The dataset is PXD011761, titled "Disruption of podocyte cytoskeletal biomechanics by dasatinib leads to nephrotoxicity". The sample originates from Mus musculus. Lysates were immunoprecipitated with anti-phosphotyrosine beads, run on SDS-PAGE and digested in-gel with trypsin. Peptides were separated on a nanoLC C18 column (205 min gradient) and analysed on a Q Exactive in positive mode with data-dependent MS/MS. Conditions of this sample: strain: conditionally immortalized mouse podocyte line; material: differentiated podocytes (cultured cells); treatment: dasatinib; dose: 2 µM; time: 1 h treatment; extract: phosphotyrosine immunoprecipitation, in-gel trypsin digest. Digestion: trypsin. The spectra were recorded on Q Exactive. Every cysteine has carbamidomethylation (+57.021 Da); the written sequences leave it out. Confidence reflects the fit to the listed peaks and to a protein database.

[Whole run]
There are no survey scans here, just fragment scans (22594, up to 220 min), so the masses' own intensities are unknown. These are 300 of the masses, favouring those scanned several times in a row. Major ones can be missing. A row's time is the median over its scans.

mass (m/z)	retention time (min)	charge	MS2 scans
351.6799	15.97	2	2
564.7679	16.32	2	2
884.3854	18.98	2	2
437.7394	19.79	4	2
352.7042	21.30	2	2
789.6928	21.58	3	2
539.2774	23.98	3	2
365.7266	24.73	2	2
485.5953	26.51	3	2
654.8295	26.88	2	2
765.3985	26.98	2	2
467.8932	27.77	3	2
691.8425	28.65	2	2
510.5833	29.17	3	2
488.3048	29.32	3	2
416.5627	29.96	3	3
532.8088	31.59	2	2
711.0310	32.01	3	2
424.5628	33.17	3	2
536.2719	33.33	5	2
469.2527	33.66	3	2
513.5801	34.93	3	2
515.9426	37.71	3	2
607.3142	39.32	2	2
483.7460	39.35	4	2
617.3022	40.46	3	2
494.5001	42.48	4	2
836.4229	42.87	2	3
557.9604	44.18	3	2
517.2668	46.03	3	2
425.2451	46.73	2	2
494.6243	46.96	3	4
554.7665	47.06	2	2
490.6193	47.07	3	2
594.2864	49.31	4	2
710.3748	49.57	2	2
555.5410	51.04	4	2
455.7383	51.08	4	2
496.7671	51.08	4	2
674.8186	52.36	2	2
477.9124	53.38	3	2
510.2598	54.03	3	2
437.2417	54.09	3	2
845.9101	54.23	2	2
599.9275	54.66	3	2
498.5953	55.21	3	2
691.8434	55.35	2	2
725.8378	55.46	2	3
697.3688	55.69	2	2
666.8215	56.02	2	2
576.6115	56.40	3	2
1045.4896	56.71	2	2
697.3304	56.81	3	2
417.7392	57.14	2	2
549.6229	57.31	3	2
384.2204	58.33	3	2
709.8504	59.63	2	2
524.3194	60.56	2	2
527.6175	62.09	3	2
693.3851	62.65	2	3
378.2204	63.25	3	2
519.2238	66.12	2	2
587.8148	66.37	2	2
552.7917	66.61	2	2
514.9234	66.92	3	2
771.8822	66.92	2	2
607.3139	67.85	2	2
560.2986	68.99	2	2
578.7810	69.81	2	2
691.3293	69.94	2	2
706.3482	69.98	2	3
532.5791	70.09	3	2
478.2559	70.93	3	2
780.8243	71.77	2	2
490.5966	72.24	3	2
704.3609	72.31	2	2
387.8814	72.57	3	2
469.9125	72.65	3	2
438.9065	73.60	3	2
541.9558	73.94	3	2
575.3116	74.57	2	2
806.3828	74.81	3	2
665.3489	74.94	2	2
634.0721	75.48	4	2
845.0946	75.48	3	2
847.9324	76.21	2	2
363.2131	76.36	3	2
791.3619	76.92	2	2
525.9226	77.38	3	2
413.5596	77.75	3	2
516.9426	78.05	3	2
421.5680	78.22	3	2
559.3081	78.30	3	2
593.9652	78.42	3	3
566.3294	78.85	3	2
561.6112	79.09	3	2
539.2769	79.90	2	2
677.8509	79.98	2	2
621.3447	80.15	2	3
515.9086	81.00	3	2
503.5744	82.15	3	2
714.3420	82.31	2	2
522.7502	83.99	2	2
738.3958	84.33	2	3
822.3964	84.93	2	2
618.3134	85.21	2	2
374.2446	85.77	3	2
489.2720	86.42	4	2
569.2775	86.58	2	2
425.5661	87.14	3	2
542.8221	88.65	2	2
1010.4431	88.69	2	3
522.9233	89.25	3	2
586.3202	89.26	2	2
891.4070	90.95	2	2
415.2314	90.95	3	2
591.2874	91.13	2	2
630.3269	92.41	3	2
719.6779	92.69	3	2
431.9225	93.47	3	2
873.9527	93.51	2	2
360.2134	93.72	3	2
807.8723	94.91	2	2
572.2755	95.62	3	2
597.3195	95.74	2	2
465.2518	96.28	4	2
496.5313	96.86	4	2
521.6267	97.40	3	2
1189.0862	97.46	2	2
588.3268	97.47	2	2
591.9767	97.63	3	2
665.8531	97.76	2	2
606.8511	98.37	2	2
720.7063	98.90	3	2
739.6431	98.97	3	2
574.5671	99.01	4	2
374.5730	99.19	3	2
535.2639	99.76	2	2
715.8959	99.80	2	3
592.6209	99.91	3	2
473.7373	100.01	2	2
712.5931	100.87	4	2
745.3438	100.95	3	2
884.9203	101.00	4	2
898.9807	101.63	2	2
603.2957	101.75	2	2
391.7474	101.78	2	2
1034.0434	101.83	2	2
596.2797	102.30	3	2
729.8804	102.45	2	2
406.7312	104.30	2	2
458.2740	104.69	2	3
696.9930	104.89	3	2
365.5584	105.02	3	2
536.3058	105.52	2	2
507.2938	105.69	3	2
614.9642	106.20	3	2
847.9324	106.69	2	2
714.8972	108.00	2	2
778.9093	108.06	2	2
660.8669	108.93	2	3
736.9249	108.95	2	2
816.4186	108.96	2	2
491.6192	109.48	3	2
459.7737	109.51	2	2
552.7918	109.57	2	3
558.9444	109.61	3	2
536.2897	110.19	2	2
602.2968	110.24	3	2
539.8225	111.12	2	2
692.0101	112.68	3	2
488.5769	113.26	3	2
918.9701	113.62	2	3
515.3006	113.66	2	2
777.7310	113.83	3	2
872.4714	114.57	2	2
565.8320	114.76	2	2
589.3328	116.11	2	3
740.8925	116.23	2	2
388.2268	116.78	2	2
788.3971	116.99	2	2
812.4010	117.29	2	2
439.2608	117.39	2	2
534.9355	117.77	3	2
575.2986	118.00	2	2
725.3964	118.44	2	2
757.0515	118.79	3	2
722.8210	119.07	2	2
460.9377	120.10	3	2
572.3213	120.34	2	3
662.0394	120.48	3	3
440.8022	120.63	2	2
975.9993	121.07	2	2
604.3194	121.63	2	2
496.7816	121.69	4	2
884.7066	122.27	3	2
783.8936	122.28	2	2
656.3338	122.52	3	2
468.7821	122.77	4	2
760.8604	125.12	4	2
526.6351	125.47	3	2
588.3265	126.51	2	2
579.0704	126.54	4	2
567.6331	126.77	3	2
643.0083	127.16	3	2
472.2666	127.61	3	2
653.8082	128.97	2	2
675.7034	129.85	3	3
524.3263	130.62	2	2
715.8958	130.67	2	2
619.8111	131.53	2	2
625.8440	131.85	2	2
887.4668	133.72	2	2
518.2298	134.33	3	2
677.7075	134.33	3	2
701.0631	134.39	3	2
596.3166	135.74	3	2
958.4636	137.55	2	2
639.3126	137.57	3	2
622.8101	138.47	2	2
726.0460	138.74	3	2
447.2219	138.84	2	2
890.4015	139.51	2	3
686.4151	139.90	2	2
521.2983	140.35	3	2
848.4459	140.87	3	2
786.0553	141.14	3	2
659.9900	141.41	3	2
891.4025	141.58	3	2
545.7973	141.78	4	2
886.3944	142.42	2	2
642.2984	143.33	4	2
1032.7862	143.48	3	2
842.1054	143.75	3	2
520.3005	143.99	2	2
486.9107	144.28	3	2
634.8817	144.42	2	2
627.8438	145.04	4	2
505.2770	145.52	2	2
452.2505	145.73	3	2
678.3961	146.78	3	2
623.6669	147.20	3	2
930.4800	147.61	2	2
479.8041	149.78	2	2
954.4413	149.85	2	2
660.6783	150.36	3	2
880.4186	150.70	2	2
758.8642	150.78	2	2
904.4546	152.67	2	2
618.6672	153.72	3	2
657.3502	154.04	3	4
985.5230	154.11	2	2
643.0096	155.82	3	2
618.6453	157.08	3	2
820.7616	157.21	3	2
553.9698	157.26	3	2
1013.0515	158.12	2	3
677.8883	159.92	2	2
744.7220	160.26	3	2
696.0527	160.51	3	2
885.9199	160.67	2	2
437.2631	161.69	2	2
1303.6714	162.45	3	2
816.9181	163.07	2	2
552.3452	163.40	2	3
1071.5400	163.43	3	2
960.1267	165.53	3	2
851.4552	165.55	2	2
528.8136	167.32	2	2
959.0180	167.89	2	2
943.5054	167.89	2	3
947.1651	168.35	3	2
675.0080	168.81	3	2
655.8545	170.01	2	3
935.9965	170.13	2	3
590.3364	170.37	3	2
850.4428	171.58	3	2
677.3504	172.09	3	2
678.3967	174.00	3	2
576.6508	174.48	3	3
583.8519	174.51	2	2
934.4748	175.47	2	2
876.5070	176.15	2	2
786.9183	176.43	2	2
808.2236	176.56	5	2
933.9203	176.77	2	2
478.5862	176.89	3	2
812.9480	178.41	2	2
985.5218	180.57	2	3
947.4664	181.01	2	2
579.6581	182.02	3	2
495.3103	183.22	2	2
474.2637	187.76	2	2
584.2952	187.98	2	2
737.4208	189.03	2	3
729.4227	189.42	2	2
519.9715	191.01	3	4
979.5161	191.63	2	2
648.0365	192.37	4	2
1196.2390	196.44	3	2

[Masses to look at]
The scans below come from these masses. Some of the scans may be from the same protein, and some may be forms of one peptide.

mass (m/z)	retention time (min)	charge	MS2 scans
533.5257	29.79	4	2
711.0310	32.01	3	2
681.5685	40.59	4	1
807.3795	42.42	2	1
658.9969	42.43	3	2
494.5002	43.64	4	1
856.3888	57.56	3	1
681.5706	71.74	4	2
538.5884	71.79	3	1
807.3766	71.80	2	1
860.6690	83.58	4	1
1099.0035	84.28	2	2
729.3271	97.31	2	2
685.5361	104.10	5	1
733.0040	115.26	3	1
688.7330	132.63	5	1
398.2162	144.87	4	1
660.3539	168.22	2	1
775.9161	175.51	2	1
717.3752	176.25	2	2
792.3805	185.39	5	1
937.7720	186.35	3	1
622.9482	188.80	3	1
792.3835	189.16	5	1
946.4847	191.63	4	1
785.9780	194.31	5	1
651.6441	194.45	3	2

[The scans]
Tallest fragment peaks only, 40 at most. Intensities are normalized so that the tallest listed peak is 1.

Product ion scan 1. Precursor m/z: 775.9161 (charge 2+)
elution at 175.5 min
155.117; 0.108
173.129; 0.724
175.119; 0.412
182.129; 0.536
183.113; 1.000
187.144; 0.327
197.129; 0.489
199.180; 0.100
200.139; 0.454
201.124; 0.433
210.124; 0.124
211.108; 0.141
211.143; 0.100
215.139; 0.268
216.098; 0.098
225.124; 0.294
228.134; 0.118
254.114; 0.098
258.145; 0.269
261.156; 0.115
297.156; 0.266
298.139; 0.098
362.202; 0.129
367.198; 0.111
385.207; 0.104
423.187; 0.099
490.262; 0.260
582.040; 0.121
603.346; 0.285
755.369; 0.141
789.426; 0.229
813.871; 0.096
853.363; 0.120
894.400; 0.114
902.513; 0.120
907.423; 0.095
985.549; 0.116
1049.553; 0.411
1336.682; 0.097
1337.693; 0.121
Candidate: LTSTVM[+15.9949]LWLQTNK (prob. 99%)
Interpreted peaks: 261.156 = y2 | 362.202 = y3 | 490.262 = y4 | 603.346 = y5 | 789.426 = y6 | 902.513 = y7 | 1049.553 = y8 | 1336.682 = y11 | 215.139 = b2 | 985.549 = y8-CH4SO | 197.129 = b2-H2O | 385.207 = b4-H2O | 187.144 = a2 | 1337.693 = y11 13C

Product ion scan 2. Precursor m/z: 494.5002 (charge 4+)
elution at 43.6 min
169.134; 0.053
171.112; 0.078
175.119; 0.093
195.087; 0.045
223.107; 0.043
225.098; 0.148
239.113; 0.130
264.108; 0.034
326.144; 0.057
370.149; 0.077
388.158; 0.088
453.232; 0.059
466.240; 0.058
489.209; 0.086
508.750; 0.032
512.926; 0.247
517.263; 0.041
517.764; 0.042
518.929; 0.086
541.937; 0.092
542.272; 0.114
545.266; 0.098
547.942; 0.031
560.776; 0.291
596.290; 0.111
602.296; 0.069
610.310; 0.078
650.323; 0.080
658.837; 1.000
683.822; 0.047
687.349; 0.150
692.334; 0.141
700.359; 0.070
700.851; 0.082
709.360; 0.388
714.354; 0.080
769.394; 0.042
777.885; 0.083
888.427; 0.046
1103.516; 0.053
Candidate: GIYSHTPVSQGRPEQYR (prob. 99%)
Interpreted peaks: 175.119 = y1 | 466.240 = y3 | 692.334 = y5 | 453.232 = y7++ | 517.263 = y8++ | 560.776 = y9++ | 610.310 = y10++ | 658.837 = y11++ | 709.360 = y12++ | 777.885 = y13++ | 518.929 = y13+++ | 547.942 = y14+++ | 602.296 = y15+++ | 171.112 = b2 | 888.427 = y7-NH3 | 508.750 = y8-NH3++ | 1103.516 = y9-NH3 | 650.323 = y11-NH3++ | 700.359 = y12-H2O++ | 700.851 = y12-NH3++ | 225.098 = int SH | 239.113 = int HT | 326.144 = int SHT | 370.149 = int YSH-H2O | 388.158 = int YSH | 489.209 = int YSHT | 517.764 = y8++ 13C

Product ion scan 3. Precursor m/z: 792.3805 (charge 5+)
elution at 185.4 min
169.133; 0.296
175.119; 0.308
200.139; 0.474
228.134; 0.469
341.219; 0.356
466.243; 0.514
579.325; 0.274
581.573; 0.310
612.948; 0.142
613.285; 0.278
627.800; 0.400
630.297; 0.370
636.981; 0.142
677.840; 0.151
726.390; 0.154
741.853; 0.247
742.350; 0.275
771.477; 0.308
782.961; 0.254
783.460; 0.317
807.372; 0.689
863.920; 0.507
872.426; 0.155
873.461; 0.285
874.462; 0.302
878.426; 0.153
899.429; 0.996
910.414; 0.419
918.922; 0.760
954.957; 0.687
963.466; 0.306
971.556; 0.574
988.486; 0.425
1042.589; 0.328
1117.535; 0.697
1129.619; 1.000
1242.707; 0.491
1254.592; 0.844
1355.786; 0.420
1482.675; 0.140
Candidate: LGSDEKEIM[+15.9949]KELM[+15.9949]ENGPVQALMEVHEDFFLYQR (prob. 90%)
Interpreted peaks: 175.119 = y1 | 466.243 = y3 | 579.325 = y4 | 726.390 = y5 | 873.461 = y6 | 988.486 = y7 | 1117.535 = y8 | 1254.592 = y9 | 627.800 = y9++ | 741.853 = y11++ | 807.372 = y12++ | 863.920 = y13++ | 899.429 = y14++ | 963.466 = y15++ | 872.426 = b8 | 918.922 = b16++ | 612.948 = b16+++ | 954.957 = y15-NH3++ | 613.285 = b6-NH3 | 630.297 = b11-NH3++ | 910.414 = b16-NH3++ | 742.350 = y11++ 13C | 874.462 = y6 13C
Probable second peptide in the scan: QVLLSAAEAAEVILR, charge 2, m/z 791.96; its peaks: 228.134 = b2 | 341.219 = b3 | 771.477 = y7 | 971.556 = y9 | 1042.589 = y10 | 1129.619 = y11 | 1242.707 = y12 | 1355.786 = y13

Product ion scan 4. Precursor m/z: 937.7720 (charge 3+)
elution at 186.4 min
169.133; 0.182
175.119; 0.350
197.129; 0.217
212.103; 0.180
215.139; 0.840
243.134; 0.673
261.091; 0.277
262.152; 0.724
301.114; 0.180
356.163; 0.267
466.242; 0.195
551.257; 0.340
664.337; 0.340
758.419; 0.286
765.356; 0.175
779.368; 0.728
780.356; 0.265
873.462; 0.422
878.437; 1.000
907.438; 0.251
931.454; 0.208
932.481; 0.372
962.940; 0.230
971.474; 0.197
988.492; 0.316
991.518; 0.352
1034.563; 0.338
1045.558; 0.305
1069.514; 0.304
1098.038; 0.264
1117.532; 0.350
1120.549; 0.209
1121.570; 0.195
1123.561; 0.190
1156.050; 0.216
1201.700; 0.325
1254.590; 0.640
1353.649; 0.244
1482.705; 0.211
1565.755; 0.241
Relative to scan 3, this peptide measures about 1146.57 Da lighter. The peaks in common include scan 3's y1, y3, y6, y7, y8 and y9.
Candidate: ELMENGPVQALM[+15.9949]EVHEDFFLYQR (prob. 99%)
Interpreted peaks: 175.119 = y1 | 466.242 = y3 | 873.462 = y6 | 988.492 = y7 | 1117.532 = y8 | 1254.590 = y9 | 1353.649 = y10 | 1482.705 = y11 | 907.438 = y14++ | 971.474 = y15++ | 1098.038 = y18++ | 243.134 = b2 | 1069.514 = b10 | 962.940 = y15-NH3++ | 356.163 = b3-H2O | 215.139 = a2 | 169.133 = int PV-CO | 197.129 = int PV | 261.091 = int ME | 301.114 = int ENG

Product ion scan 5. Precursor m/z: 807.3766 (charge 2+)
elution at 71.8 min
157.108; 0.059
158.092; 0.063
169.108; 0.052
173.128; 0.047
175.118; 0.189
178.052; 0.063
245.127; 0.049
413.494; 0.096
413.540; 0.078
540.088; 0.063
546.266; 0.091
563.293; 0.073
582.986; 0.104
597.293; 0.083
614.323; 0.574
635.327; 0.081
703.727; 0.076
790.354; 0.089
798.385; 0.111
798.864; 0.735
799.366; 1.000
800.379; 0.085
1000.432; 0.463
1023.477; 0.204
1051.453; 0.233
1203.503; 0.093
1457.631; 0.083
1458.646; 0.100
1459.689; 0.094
Candidate: RGVVSDNCYPFSGR (prob. 90%)
Interpreted peaks: 175.118 = y1 | 563.293 = y5 | 1000.432 = y8 | 1457.631 = y13 | 614.323 = b6 | 1051.453 = b9 | 157.108 = y1-H2O | 158.092 = y1-NH3 | 546.266 = y5-NH3 | 597.293 = b6-NH3 | 798.385 = p-H2O++ | 798.864 = p-NH3++ | 245.127 = int PF | 799.366 = p-NH3++ 13C | 1458.646 = y13 13C

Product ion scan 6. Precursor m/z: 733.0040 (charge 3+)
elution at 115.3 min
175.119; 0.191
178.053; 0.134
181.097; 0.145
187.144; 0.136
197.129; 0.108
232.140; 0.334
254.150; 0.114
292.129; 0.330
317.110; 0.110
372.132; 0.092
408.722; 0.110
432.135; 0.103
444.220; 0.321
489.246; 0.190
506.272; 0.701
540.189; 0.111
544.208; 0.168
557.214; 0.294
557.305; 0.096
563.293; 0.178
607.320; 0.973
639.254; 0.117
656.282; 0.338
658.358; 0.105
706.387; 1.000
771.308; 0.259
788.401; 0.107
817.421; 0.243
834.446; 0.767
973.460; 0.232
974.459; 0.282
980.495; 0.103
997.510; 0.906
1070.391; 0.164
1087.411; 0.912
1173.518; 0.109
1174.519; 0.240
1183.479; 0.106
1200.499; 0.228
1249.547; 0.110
Candidate: CPNGQVDSNDIYQVTPAYR (prob. 99%)
Interpreted peaks: 175.119 = y1 | 506.272 = y4 | 607.320 = y5 | 706.387 = y6 | 834.446 = y7 | 997.510 = y8 | 372.132 = b3 | 557.214 = b5 | 656.282 = b6 | 771.308 = b7 | 1087.411 = b10 | 1200.499 = b11 | 489.246 = y4-NH3 | 817.421 = y7-NH3 | 408.722 = y7-H2O++ | 540.189 = b5-NH3 | 639.254 = b6-NH3 | 1070.391 = b10-NH3 | 1183.479 = b11-NH3 | 292.129 = int YQ | 317.110 = int DSN | 432.135 = int DSND

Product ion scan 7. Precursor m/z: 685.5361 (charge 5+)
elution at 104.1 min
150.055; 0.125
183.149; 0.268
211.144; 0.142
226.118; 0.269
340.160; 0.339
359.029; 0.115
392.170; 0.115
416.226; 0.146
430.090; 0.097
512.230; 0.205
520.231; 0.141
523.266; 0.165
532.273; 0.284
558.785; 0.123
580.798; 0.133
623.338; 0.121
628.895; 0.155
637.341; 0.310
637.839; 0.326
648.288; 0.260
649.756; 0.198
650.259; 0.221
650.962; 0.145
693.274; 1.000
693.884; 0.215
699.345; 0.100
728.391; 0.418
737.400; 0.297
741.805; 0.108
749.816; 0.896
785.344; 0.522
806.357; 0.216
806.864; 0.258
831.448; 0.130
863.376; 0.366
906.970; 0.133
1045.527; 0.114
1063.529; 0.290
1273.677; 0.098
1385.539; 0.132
Candidate: VSIHSLGHMTPILSPQNLLSCDTHHQQGCR (prob. 99%)
Interpreted peaks: 392.170 = y3 | 520.231 = y4 | 648.288 = y5 | 785.344 = y6 | 512.230 = y8++ | 649.756 = y10++ | 1385.539 = y11 | 693.274 = y11++ | 749.816 = y12++ | 806.357 = y13++ | 863.376 = y14++ | 650.962 = y16+++ | 831.448 = b8 | 416.226 = b8++ | 1063.529 = b10 | 532.273 = b10++ | 580.798 = b11++ | 1273.677 = b12 | 637.341 = b12++ | 693.884 = b13++ | 737.400 = b14++ | 906.970 = b17++ | 1045.527 = b10-H2O | 523.266 = b10-H2O++ | 728.391 = b14-H2O++ | 183.149 = int PI-CO | 211.144 = int PI | 226.118 = int PQ | 340.160 = int PQN | 637.839 = b12++ 13C | 650.259 = y10++ 13C | 806.864 = y13++ 13C

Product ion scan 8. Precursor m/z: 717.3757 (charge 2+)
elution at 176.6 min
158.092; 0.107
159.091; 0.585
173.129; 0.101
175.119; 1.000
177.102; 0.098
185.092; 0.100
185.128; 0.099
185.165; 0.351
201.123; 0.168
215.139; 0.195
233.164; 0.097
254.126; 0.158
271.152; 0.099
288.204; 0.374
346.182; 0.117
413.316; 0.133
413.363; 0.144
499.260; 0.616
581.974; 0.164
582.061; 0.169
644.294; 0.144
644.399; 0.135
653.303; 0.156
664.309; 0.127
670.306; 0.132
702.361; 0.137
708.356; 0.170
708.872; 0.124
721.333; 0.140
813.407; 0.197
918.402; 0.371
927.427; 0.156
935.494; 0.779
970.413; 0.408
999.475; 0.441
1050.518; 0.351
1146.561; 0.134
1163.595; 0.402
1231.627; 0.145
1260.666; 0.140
Candidate: GGRLDGAWWFLR (prob. 99%)
Interpreted peaks: 175.119 = y1 | 288.204 = y2 | 935.494 = y7 | 1050.518 = y8 | 1163.595 = y9 | 271.152 = b3 | 499.260 = b5 | 813.407 = b8 | 999.475 = b9 | 1146.561 = b10 | 158.092 = y1-NH3 | 254.126 = b3-NH3 | 708.872 = p-NH3++ | 159.091 = immonium W

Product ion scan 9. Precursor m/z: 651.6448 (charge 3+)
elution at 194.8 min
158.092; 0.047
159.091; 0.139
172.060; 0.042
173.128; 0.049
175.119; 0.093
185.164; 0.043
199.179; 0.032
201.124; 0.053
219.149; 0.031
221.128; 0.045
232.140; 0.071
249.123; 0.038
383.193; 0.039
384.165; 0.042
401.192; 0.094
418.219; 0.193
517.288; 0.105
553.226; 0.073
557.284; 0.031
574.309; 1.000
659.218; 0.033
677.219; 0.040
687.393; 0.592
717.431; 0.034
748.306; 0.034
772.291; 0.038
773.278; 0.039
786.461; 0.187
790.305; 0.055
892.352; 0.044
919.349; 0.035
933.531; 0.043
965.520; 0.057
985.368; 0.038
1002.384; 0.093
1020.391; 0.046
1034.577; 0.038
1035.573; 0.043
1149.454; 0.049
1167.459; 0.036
Candidate: GTNECDIETFVLGVWGR (prob. 99%)
Interpreted peaks: 175.119 = y1 | 232.140 = y2 | 418.219 = y3 | 517.288 = y4 | 574.309 = y5 | 687.393 = y6 | 786.461 = y7 | 933.531 = y8 | 1034.577 = y9 | 677.219 = b6 | 790.305 = b7 | 919.349 = b8 | 1020.391 = b9 | 1167.459 = b10 | 158.092 = y1-NH3 | 401.192 = y3-NH3 | 557.284 = y5-NH3 | 772.291 = b7-H2O | 773.278 = b7-NH3 | 1002.384 = b9-H2O | 1149.454 = b10-H2O | 221.128 = int TF-CO | 249.123 = int TF | 159.091 = immonium W | 1035.573 = y9 13C

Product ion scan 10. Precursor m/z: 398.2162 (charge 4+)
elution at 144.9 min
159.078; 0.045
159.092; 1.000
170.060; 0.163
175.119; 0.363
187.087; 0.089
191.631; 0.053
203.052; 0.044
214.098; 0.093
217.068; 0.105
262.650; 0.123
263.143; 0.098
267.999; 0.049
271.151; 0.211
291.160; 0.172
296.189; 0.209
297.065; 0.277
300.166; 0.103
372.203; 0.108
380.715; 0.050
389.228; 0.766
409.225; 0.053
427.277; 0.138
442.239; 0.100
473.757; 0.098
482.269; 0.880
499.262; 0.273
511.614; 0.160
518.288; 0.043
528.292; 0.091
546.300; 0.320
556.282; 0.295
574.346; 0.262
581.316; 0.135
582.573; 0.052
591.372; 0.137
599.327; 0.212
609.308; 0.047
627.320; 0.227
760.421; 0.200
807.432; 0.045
Compared with scan 8, the neutral mass is about 156.10 Da heavier. Recurring here: scan 8's b3, b5 and y1.
Candidate: GGRLDGAWWFLRR (prob. 99%)
Interpreted peaks: 175.119 = y1 | 591.372 = y4 | 296.189 = y4++ | 389.228 = y5++ | 482.269 = y6++ | 546.300 = y8++ | 511.614 = y12+++ | 271.151 = b3 | 499.262 = b5 | 556.282 = b6 | 627.320 = b7 | 427.277 = y3-NH3 | 574.346 = y4-NH3 | 760.421 = y5-NH3 | 380.715 = y5-NH3++ | 473.757 = y6-NH3++ | 609.308 = b7-H2O | 528.292 = a6 | 599.327 = a7 | 442.239 = int GRLD | 159.092 = immonium W

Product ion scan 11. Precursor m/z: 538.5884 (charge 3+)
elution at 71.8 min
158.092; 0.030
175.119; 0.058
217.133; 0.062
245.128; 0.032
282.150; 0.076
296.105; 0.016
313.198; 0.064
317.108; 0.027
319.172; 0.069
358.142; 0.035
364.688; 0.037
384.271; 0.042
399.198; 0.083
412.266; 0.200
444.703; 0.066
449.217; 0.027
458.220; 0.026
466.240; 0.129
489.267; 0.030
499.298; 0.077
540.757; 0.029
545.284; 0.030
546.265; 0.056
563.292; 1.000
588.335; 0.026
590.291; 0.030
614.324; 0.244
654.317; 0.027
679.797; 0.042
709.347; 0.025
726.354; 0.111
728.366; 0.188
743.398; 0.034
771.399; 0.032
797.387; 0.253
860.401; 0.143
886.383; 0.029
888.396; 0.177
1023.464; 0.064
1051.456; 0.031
Same neutral mass as scan 5, at another charge and at about the same time. The peaks in common include scan 5's b6, b9, y1 and y5.
Candidate: RGVVSDNCYPFSGR (prob. 99%)
Interpreted peaks: 175.119 = y1 | 319.172 = y3 | 466.240 = y4 | 563.292 = y5 | 282.150 = y5++ | 726.354 = y6 | 886.383 = y7 | 313.198 = b3 | 412.266 = b4 | 499.298 = b5 | 614.324 = b6 | 728.366 = b7 | 364.688 = b7++ | 888.396 = b8 | 444.703 = b8++ | 1051.456 = b9 | 158.092 = y1-NH3 | 449.217 = y4-NH3 | 545.284 = y5-H2O | 546.265 = y5-NH3 | 384.271 = a4 | 860.401 = a8 | 1023.464 = a9 | 217.133 = int PF-CO | 245.128 = int PF | 317.108 = int SDN

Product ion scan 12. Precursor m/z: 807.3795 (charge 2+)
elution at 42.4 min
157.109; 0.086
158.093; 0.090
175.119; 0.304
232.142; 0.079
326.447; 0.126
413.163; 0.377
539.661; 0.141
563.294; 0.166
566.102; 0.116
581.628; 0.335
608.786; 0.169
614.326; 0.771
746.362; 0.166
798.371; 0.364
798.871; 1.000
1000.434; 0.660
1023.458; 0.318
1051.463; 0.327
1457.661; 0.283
The same neutral mass as scan 11, in a different charge state, but 29 min earlier. The peaks in common include scan 11's b6, b9, y1 and y5.
Candidate: RGVVSDNCYPFSGR (prob. 90%)
Interpreted peaks: 175.119 = y1 | 232.142 = y2 | 563.294 = y5 | 1000.434 = y8 | 1457.661 = y13 | 614.326 = b6 | 1051.463 = b9 | 157.109 = y1-H2O | 158.093 = y1-NH3 | 798.371 = p-H2O++ | 798.871 = p-NH3++

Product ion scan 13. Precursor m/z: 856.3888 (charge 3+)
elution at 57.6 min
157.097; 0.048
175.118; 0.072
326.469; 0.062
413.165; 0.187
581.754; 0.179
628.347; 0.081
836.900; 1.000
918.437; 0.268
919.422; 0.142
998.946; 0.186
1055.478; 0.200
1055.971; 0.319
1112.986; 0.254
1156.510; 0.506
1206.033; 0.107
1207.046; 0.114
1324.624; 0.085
Candidate: GVVSDNCYPFSGREQNEASPTPR (prob. 90%)
Interpreted peaks: 175.118 = y1 | 628.347 = y6 | 836.900 = y15++ | 918.437 = y16++ | 1055.478 = y18++ | 1112.986 = y19++ | 1156.510 = y20++ | 1206.033 = y21++ | 157.097 = b2 | 1324.624 = y12-NH3 | 1055.971 = y18++ 13C

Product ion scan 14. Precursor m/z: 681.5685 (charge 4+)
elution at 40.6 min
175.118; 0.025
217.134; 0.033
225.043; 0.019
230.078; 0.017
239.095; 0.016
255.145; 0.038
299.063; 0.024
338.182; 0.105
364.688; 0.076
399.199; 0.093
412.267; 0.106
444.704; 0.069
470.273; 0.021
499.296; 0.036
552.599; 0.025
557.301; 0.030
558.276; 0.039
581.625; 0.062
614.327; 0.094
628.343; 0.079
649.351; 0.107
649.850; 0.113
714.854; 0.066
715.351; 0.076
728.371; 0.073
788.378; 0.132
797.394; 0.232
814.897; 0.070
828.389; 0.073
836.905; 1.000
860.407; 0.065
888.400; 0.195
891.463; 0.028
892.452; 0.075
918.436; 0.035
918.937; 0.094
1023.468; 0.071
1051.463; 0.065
Relative to scan 13, the neutral mass is about 156.10 Da heavier. Recurring here: scan 13's y1, y6, y15++ and y16++.
Candidate: RGVVSDNCYPFSGREQNEASPTPR (prob. 99%)
Interpreted peaks: 175.118 = y1 | 470.273 = y4 | 557.301 = y5 | 628.343 = y6 | 714.854 = y13++ | 788.378 = y14++ | 836.905 = y15++ | 558.276 = y15+++ | 918.436 = y16++ | 412.267 = b4 | 499.296 = b5 | 614.327 = b6 | 728.371 = b7 | 364.688 = b7++ | 888.400 = b8 | 444.704 = b8++ | 1051.463 = b9 | 255.145 = y2-NH3 | 828.389 = y15-NH3++ | 860.407 = a8 | 1023.468 = a9 | 230.078 = int DN | 715.351 = y13++ 13C

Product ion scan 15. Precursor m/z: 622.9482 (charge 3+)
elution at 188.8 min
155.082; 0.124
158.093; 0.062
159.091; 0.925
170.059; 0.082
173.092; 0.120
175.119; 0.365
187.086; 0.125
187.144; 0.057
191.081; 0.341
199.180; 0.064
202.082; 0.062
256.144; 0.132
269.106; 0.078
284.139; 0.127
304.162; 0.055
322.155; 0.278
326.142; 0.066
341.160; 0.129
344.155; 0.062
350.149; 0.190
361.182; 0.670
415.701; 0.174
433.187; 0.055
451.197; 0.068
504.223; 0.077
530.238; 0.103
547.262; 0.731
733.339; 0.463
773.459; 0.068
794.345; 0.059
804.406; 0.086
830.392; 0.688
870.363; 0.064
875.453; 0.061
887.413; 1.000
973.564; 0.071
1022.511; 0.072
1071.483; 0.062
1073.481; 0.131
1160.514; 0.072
Candidate: YWTAANSWGPWWGER (prob. 99%)
Interpreted peaks: 175.119 = y1 | 304.162 = y2 | 361.182 = y3 | 547.262 = y4 | 733.339 = y5 | 830.392 = y6 | 415.701 = y6++ | 887.413 = y7 | 1160.514 = y9 | 350.149 = b2 | 451.197 = b3 | 794.345 = b7 | 158.093 = y1-NH3 | 344.155 = y3-NH3 | 530.238 = y4-NH3 | 433.187 = b3-H2O | 504.223 = b4-H2O | 322.155 = a2 | 155.082 = int GP | 173.092 = int TA | 202.082 = int NS | 256.144 = int PW-CO | 284.139 = int PW | 341.160 = int WGP | 159.091 = immonium W

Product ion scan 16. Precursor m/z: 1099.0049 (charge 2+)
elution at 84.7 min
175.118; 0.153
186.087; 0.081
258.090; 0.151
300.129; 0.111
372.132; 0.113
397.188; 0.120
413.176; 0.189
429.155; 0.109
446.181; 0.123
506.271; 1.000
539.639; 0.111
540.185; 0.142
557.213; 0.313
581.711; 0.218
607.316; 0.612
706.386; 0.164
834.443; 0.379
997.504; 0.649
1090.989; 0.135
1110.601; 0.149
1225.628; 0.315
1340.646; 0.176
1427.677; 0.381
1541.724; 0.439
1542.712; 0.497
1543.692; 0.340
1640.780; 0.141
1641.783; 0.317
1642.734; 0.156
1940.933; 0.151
The same neutral mass as scan 6, in a different charge state, but 31 min earlier. Recurring here: scan 6's b3, b5, y1, y4, y5, y6, y7 and y8.
Candidate: CPNGQVDSNDIYQVTPAYR (prob. 99%)
Interpreted peaks: 175.118 = y1 | 506.271 = y4 | 607.316 = y5 | 706.386 = y6 | 834.443 = y7 | 997.504 = y8 | 1110.601 = y9 | 1225.628 = y10 | 1541.724 = y13 | 1640.780 = y14 | 258.090 = b2 | 372.132 = b3 | 429.155 = b4 | 557.213 = b5 | 540.185 = b5-NH3 | 186.087 = int GQ | 300.129 = int NGQ

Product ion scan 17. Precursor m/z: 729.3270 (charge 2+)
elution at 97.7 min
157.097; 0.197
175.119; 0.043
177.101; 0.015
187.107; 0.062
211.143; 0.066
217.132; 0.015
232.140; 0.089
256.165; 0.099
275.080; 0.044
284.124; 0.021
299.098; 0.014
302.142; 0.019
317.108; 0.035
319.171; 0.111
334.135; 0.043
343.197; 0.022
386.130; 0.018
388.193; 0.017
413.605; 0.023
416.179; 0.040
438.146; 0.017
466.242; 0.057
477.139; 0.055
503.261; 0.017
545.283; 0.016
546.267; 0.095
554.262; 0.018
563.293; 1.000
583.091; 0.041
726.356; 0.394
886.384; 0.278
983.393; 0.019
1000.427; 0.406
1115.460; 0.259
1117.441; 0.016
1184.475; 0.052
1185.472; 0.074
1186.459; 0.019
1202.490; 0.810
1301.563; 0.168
Relative to scan 5, the neutral mass is about 156.10 Da lighter. The peaks in common include scan 5's y1, y5 and y8.
Candidate: GVVSDNCYPFSGR (prob. 99%)
Interpreted peaks: 175.119 = y1 | 232.140 = y2 | 319.171 = y3 | 466.242 = y4 | 563.293 = y5 | 726.356 = y6 | 886.384 = y7 | 1000.427 = y8 | 1115.460 = y9 | 1202.490 = y10 | 1301.563 = y11 | 157.097 = b2 | 256.165 = b3 | 343.197 = b4 | 302.142 = y3-NH3 | 545.283 = y5-H2O | 546.267 = y5-NH3 | 983.393 = y8-NH3 | 1184.475 = y10-H2O | 1185.472 = y10-NH3 | 554.262 = b6-H2O | 187.107 = int VS | 275.080 = int NC | 299.098 = int SDN-H2O | 317.108 = int SDN | 416.179 = int VSDN | 438.146 = int NCY | 477.139 = int SDNC

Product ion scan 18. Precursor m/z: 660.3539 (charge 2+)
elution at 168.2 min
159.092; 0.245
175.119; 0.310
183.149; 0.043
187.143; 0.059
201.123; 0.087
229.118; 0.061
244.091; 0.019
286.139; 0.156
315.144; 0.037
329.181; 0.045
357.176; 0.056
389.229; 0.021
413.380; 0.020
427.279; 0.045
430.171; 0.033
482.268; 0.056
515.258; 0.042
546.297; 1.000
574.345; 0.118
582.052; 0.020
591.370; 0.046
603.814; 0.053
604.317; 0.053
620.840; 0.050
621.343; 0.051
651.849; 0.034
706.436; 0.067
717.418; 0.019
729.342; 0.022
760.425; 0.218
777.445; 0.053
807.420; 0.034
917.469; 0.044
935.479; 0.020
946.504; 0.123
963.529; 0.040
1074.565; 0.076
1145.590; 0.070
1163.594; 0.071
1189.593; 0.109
Compared with scan 10, the neutral mass is about 270.14 Da lighter. The peaks in common include scan 10's y1, y4, y5++, y6++ and y8++. Shifted by that mass: that scan's b5 to 229.118 (b2 here), b6 to 286.139 (b3 here), b7 to 357.176 (b4 here).
Candidate: LDGAWWFLRR (prob. 99%)
Interpreted peaks: 175.119 = y1 | 591.370 = y4 | 777.445 = y5 | 389.229 = y5++ | 963.529 = y6 | 482.268 = y6++ | 546.297 = y8++ | 603.814 = y9++ | 229.118 = b2 | 286.139 = b3 | 357.176 = b4 | 1145.590 = b9 | 427.279 = y3-NH3 | 574.345 = y4-NH3 | 760.425 = y5-NH3 | 946.504 = y6-NH3 | 1074.565 = y8-NH3 | 1189.593 = y9-NH3 | 201.123 = a2 | 329.181 = a4 | 244.091 = int DGA | 315.144 = int GAW | 430.171 = int DGAW | 159.092 = immonium W | 604.317 = y9++ 13C

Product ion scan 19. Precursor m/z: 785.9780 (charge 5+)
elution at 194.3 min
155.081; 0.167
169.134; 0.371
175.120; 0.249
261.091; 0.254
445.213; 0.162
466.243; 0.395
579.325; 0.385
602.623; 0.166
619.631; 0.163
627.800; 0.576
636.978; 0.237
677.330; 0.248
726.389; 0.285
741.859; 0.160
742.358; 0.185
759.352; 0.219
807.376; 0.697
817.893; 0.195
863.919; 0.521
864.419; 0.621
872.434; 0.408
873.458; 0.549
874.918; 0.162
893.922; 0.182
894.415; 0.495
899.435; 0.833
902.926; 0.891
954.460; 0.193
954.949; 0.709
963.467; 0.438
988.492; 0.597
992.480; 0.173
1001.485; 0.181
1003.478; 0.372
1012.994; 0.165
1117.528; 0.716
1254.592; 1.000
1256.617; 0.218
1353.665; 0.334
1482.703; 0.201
Against scan 3, the neutral mass is about 32.01 Da lighter. The peaks in common include that scan's y8, y9, y9++, y11++, y12++, y13++, y14++ and y15++. Moved by the same mass, divided by the ion's charge: that scan's b16++ to 902.926.
Candidate: LGSDEKEIMKELMENGPVQALMEVHEDFFLYQR (prob. 90%)
Interpreted peaks: 175.120 = y1 | 466.243 = y3 | 579.325 = y4 | 726.389 = y5 | 873.458 = y6 | 988.492 = y7 | 1117.528 = y8 | 1254.592 = y9 | 627.800 = y9++ | 1353.665 = y10 | 677.330 = y10++ | 1482.703 = y11 | 741.859 = y11++ | 807.376 = y12++ | 863.919 = y13++ | 899.435 = y14++ | 963.467 = y15++ | 1012.994 = y16++ | 759.352 = b7 | 872.434 = b8 | 1003.478 = b9 | 902.926 = b16++ | 954.460 = y15-H2O++ | 954.949 = y15-NH3++ | 893.922 = b16-H2O++ | 894.415 = b16-NH3++ | 992.480 = b18-NH3++ | 155.081 = int GP | 261.091 = int ME | 445.213 = int ALME | 742.358 = y11++ 13C | 864.419 = y13++ 13C

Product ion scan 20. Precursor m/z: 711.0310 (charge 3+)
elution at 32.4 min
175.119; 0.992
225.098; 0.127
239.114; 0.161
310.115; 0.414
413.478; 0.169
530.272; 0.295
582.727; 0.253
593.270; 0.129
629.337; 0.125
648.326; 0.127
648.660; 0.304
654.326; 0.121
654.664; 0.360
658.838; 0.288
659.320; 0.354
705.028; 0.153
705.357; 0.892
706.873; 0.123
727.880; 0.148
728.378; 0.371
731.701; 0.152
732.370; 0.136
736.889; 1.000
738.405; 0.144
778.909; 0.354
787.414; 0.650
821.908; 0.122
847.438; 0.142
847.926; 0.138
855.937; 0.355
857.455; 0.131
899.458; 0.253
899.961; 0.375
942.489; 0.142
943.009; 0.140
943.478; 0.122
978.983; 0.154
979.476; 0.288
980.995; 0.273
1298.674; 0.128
Against scan 2, this peptide measures about 156.10 Da heavier. Recurring here: scan 2's y1. Moved by the same mass, divided by the ion's charge: that scan's y11++ to 736.889 (y12++ here), y12++ to 787.414 (y13++ here), y13++ to 855.937 (y14++ here), y15+++ to 654.326 (y16+++ here).
Candidate: GIYSHTPVSQGRPEQYRR (prob. 90%)
Interpreted peaks: 175.119 = y1 | 736.889 = y12++ | 787.414 = y13++ | 855.937 = y14++ | 899.458 = y15++ | 980.995 = y16++ | 654.326 = y16+++ | 659.320 = b6 | 978.983 = b17++ | 727.880 = y12-H2O++ | 728.378 = y12-NH3++ | 778.909 = y13-NH3++ | 847.438 = y14-NH3++ | 705.028 = p-H2O+++ | 705.357 = p-NH3+++ | 225.098 = int SH | 239.114 = int HT | 899.961 = y15++ 13C | 979.476 = b17++ 13C

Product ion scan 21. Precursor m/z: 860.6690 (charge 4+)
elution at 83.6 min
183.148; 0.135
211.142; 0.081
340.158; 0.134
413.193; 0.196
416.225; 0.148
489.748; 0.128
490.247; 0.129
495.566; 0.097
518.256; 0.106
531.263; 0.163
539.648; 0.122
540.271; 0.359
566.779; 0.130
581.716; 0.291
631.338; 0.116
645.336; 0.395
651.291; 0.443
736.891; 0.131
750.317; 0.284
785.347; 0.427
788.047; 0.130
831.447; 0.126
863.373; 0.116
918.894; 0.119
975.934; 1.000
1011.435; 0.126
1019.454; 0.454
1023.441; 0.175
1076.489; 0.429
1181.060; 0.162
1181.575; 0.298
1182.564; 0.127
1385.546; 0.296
Compared with scan 7, this peptide measures about 16.00 Da heavier. Recurring here: that scan's b8, b8++, y6, y11 and y14++. Moved by the same mass, divided by the ion's charge: that scan's b10++ to 540.271, b12++ to 645.336.
Candidate: VSIHSLGHM[+15.9949]TPILSPQNLLSCDTHHQQGCR (prob. 90%)
Interpreted peaks: 785.347 = y6 | 1023.441 = y8 | 1385.546 = y11 | 863.373 = y14++ | 975.934 = y16++ | 1019.454 = y17++ | 1181.060 = y20++ | 831.447 = b8 | 416.225 = b8++ | 489.748 = b9++ | 540.271 = b10++ | 645.336 = b12++ | 918.894 = y15-NH3++ | 531.263 = b10-H2O++ | 183.148 = int PI-CO | 211.142 = int PI | 490.247 = b9++ 13C

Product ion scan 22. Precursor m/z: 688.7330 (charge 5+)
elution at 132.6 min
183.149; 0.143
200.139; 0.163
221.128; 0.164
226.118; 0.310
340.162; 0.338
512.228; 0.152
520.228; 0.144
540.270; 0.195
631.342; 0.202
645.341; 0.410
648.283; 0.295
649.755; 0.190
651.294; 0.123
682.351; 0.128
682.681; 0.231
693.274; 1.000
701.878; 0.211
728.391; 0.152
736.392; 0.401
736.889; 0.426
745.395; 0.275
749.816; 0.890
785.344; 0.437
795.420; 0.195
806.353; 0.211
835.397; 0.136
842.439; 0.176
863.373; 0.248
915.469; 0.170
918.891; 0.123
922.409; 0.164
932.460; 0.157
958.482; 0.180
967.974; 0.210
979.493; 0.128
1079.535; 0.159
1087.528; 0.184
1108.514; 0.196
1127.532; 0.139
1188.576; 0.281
The same neutral mass as scan 21, in a different charge state, but 49 min later. Recurring here: that scan's b10++, b12++, y6 and y14++.
Candidate: VSIHSLGHM[+15.9949]TPILSPQNLLSCDTHHQQGCR (prob. 90%)
Interpreted peaks: 520.228 = y4 | 648.283 = y5 | 785.344 = y6 | 922.409 = y7 | 512.228 = y8++ | 649.755 = y10++ | 693.274 = y11++ | 749.816 = y12++ | 806.353 = y13++ | 863.373 = y14++ | 1079.535 = b10 | 540.270 = b10++ | 645.341 = b12++ | 701.878 = b13++ | 745.395 = b14++ | 918.891 = y15-NH3++ | 736.392 = b14-H2O++ | 226.118 = int PQ | 340.162 = int PQN | 736.889 = b14-H2O++ 13C

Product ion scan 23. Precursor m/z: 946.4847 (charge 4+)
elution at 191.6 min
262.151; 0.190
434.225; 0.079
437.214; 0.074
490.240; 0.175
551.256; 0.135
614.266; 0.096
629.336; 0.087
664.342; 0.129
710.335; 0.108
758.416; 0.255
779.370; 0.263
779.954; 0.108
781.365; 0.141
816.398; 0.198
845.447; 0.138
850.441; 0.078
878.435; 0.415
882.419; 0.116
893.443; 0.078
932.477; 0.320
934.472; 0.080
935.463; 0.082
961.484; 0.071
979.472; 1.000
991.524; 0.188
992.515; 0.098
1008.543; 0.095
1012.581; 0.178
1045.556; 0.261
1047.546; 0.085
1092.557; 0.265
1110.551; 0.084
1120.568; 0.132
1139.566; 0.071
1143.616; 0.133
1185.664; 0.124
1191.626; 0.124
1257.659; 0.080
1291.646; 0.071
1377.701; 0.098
Candidate: LGTIRPSSTVMNMNEIYTVLGQGEVLPTAFEASEK (prob. 90%)
Interpreted peaks: 434.225 = y4 | 710.335 = y6 | 781.365 = y7 | 882.419 = y8 | 979.472 = y9 | 490.240 = y9++ | 1092.557 = y10 | 1191.626 = y11 | 1377.701 = y13 | 1012.581 = b10 | 1143.616 = b11 | 1257.659 = b12 | 629.336 = b12++ | 816.398 = b15++

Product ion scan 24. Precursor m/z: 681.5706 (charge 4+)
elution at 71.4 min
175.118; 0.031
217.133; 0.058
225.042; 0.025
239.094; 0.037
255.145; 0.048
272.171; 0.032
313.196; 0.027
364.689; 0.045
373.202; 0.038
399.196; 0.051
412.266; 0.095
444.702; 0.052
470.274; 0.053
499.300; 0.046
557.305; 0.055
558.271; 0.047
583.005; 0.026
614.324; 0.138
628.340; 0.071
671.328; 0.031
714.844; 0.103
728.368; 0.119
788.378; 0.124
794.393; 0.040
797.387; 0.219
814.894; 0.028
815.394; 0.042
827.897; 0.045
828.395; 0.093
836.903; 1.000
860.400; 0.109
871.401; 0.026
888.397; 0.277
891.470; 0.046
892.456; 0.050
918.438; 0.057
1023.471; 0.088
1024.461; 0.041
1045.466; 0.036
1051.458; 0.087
Same precursor as scan 14, but 31 min later. Recurring here: scan 14's y4, y5, y6, y13++, y14++, y15++, y15+++ and y16++.
Candidate: RGVVSDNCYPFSGREQNEASPTPR (prob. 99%)
Interpreted peaks: 175.118 = y1 | 272.171 = y2 | 470.274 = y4 | 557.305 = y5 | 628.340 = y6 | 671.328 = y12++ | 714.844 = y13++ | 788.378 = y14++ | 836.903 = y15++ | 558.271 = y15+++ | 918.438 = y16++ | 313.196 = b3 | 412.266 = b4 | 499.300 = b5 | 614.324 = b6 | 728.368 = b7 | 364.689 = b7++ | 888.397 = b8 | 444.702 = b8++ | 1051.458 = b9 | 255.145 = y2-NH3 | 827.897 = y15-H2O++ | 828.395 = y15-NH3++ | 860.400 = a8 | 1023.471 = a9

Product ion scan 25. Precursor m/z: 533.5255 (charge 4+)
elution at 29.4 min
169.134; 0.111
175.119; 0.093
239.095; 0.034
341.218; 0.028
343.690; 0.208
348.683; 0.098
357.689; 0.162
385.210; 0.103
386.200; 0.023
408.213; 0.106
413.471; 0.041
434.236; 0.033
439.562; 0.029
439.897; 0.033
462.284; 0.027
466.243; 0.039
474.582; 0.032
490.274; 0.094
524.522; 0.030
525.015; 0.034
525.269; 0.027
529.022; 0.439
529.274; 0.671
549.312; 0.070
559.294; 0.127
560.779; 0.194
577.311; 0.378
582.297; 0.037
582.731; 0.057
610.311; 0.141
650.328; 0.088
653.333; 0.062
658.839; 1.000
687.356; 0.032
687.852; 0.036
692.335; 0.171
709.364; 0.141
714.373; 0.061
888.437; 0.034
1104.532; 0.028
Against scan 2, this peptide measures about 156.10 Da heavier. Recurring here: that scan's y1, y3, y5, y9++, y10++, y11++ and y12++.
Candidate: RGIYSHTPVSQGRPEQYR (prob. 99%)
Interpreted peaks: 175.119 = y1 | 466.243 = y3 | 692.335 = y5 | 560.779 = y9++ | 610.311 = y10++ | 658.839 = y11++ | 439.562 = y11+++ | 709.364 = y12++ | 490.274 = b4 | 577.311 = b5 | 714.373 = b6 | 357.689 = b6++ | 408.213 = b7++ | 888.437 = y7-NH3 | 650.328 = y11-NH3++ | 559.294 = b5-H2O | 348.683 = b6-H2O++ | 462.284 = a4 | 549.312 = a5 | 529.022 = p-H2O++++ | 529.274 = p-NH3++++ | 385.210 = int TPVS | 439.897 = y11+++ 13C

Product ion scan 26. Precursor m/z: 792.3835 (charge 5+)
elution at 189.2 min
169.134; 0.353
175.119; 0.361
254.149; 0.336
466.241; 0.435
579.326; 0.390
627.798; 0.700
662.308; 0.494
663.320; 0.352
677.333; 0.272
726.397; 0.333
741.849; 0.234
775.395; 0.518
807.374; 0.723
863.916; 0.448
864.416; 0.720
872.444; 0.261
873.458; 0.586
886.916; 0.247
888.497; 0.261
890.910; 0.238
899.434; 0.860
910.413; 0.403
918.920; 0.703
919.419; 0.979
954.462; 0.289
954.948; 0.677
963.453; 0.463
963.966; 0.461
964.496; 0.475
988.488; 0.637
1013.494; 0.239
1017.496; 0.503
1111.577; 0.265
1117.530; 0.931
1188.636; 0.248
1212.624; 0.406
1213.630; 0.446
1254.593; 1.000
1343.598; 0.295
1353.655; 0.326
Same precursor as scan 3, but 4 min later. The peaks in common include that scan's y7, y8, y9, y9++, y11++, y12++, y13++ and y14++.
Candidate: LGSDEKEIM[+15.9949]KELM[+15.9949]ENGPVQALMEVHEDFFLYQR (prob. 99%)
Interpreted peaks: 175.119 = y1 | 466.241 = y3 | 579.326 = y4 | 726.397 = y5 | 873.458 = y6 | 988.488 = y7 | 1117.530 = y8 | 1254.593 = y9 | 627.798 = y9++ | 1353.655 = y10 | 677.333 = y10++ | 741.849 = y11++ | 807.374 = y12++ | 863.916 = y13++ | 899.434 = y14++ | 872.444 = b8 | 918.920 = b16++ | 954.462 = y15-H2O++ | 954.948 = y15-NH3++ | 910.413 = b16-NH3++ | 254.149 = int GPV | 864.416 = y13++ 13C | 919.419 = b16++ 13C

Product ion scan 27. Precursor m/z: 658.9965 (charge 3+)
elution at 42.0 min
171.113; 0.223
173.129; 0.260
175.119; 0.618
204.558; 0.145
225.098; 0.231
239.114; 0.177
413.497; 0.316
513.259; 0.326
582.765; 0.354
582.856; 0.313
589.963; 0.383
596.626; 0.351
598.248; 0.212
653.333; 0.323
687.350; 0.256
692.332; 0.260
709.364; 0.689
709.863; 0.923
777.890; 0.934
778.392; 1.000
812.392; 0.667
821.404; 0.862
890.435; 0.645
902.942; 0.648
The same neutral mass as scan 2, at another charge, but 2 min earlier. The peaks in common include scan 2's b2, y1, y5, y12++ and y13++.
Candidate: GIYSHTPVSQGRPEQYR (prob. 90%)
Interpreted peaks: 175.119 = y1 | 692.332 = y5 | 709.364 = y12++ | 777.890 = y13++ | 821.404 = y14++ | 902.942 = y15++ | 171.113 = b2 | 812.392 = y14-H2O++ | 653.333 = p-NH3+++ | 225.098 = int SH | 239.114 = int HT | 709.863 = y12++ 13C | 778.392 = y13++ 13C

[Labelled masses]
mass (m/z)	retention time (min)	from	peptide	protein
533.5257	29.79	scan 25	RGIYSHTPVSQGRPEQYR	Tinagl1
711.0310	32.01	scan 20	GIYSHTPVSQGRPEQYRR	Tinagl1
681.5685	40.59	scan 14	RGVVSDNCYPFSGREQNEASPTPR	Tinagl1
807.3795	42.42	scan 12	RGVVSDNCYPFSGR	Tinagl1
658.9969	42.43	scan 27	GIYSHTPVSQGRPEQYR	Tinagl1
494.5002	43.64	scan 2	GIYSHTPVSQGRPEQYR	Tinagl1
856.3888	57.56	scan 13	GVVSDNCYPFSGREQNEASPTPR	Tinagl1
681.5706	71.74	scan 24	RGVVSDNCYPFSGREQNEASPTPR	Tinagl1
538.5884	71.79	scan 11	RGVVSDNCYPFSGR	Tinagl1
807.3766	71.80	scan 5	RGVVSDNCYPFSGR	Tinagl1
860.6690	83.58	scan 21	VSIHSLGHM[+15.9949]TPILSPQNLLSCDTHHQQGCR	Tinagl1
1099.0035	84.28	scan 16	CPNGQVDSNDIYQVTPAYR	Tinagl1
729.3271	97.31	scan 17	GVVSDNCYPFSGR	Tinagl1
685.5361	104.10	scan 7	VSIHSLGHMTPILSPQNLLSCDTHHQQGCR	Tinagl1
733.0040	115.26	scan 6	CPNGQVDSNDIYQVTPAYR	Tinagl1
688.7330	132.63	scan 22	VSIHSLGHM[+15.9949]TPILSPQNLLSCDTHHQQGCR	Tinagl1
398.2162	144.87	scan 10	GGRLDGAWWFLRR	Tinagl1
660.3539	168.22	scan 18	LDGAWWFLRR	Tinagl1
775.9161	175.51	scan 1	LTSTVM[+15.9949]LWLQTNK	Capzb
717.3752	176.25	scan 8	GGRLDGAWWFLR	Tinagl1
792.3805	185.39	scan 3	LGSDEKEIM[+15.9949]KELM[+15.9949]ENGPVQALMEVHEDFFLYQR	Tinagl1
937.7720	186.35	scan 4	ELMENGPVQALM[+15.9949]EVHEDFFLYQR	Tinagl1
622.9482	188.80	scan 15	YWTAANSWGPWWGER	Tinagl1
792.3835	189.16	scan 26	LGSDEKEIM[+15.9949]KELM[+15.9949]ENGPVQALMEVHEDFFLYQR	Tinagl1
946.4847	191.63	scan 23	LGTIRPSSTVMNMNEIYTVLGQGEVLPTAFEASEK	Tinagl1
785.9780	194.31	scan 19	LGSDEKEIMKELMENGPVQALMEVHEDFFLYQR	Tinagl1
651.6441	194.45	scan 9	GTNECDIETFVLGVWGR	Tinagl1

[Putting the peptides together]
- Scans 2, 3, 4, 5, 6, 7, 8, 9, 10, 11, 12, 13, 14, 15, 16, 17, 18, 19, 20, 21, 22, 23, 24, 25, 26 and 27: 17 peptides of Tubulointerstitial nephritis antigen-like (Tinagl1, Q99JR5). These scans cover residues 177-211, 241-307, 326-395, 419-433 and 441-457 of its 466 residues.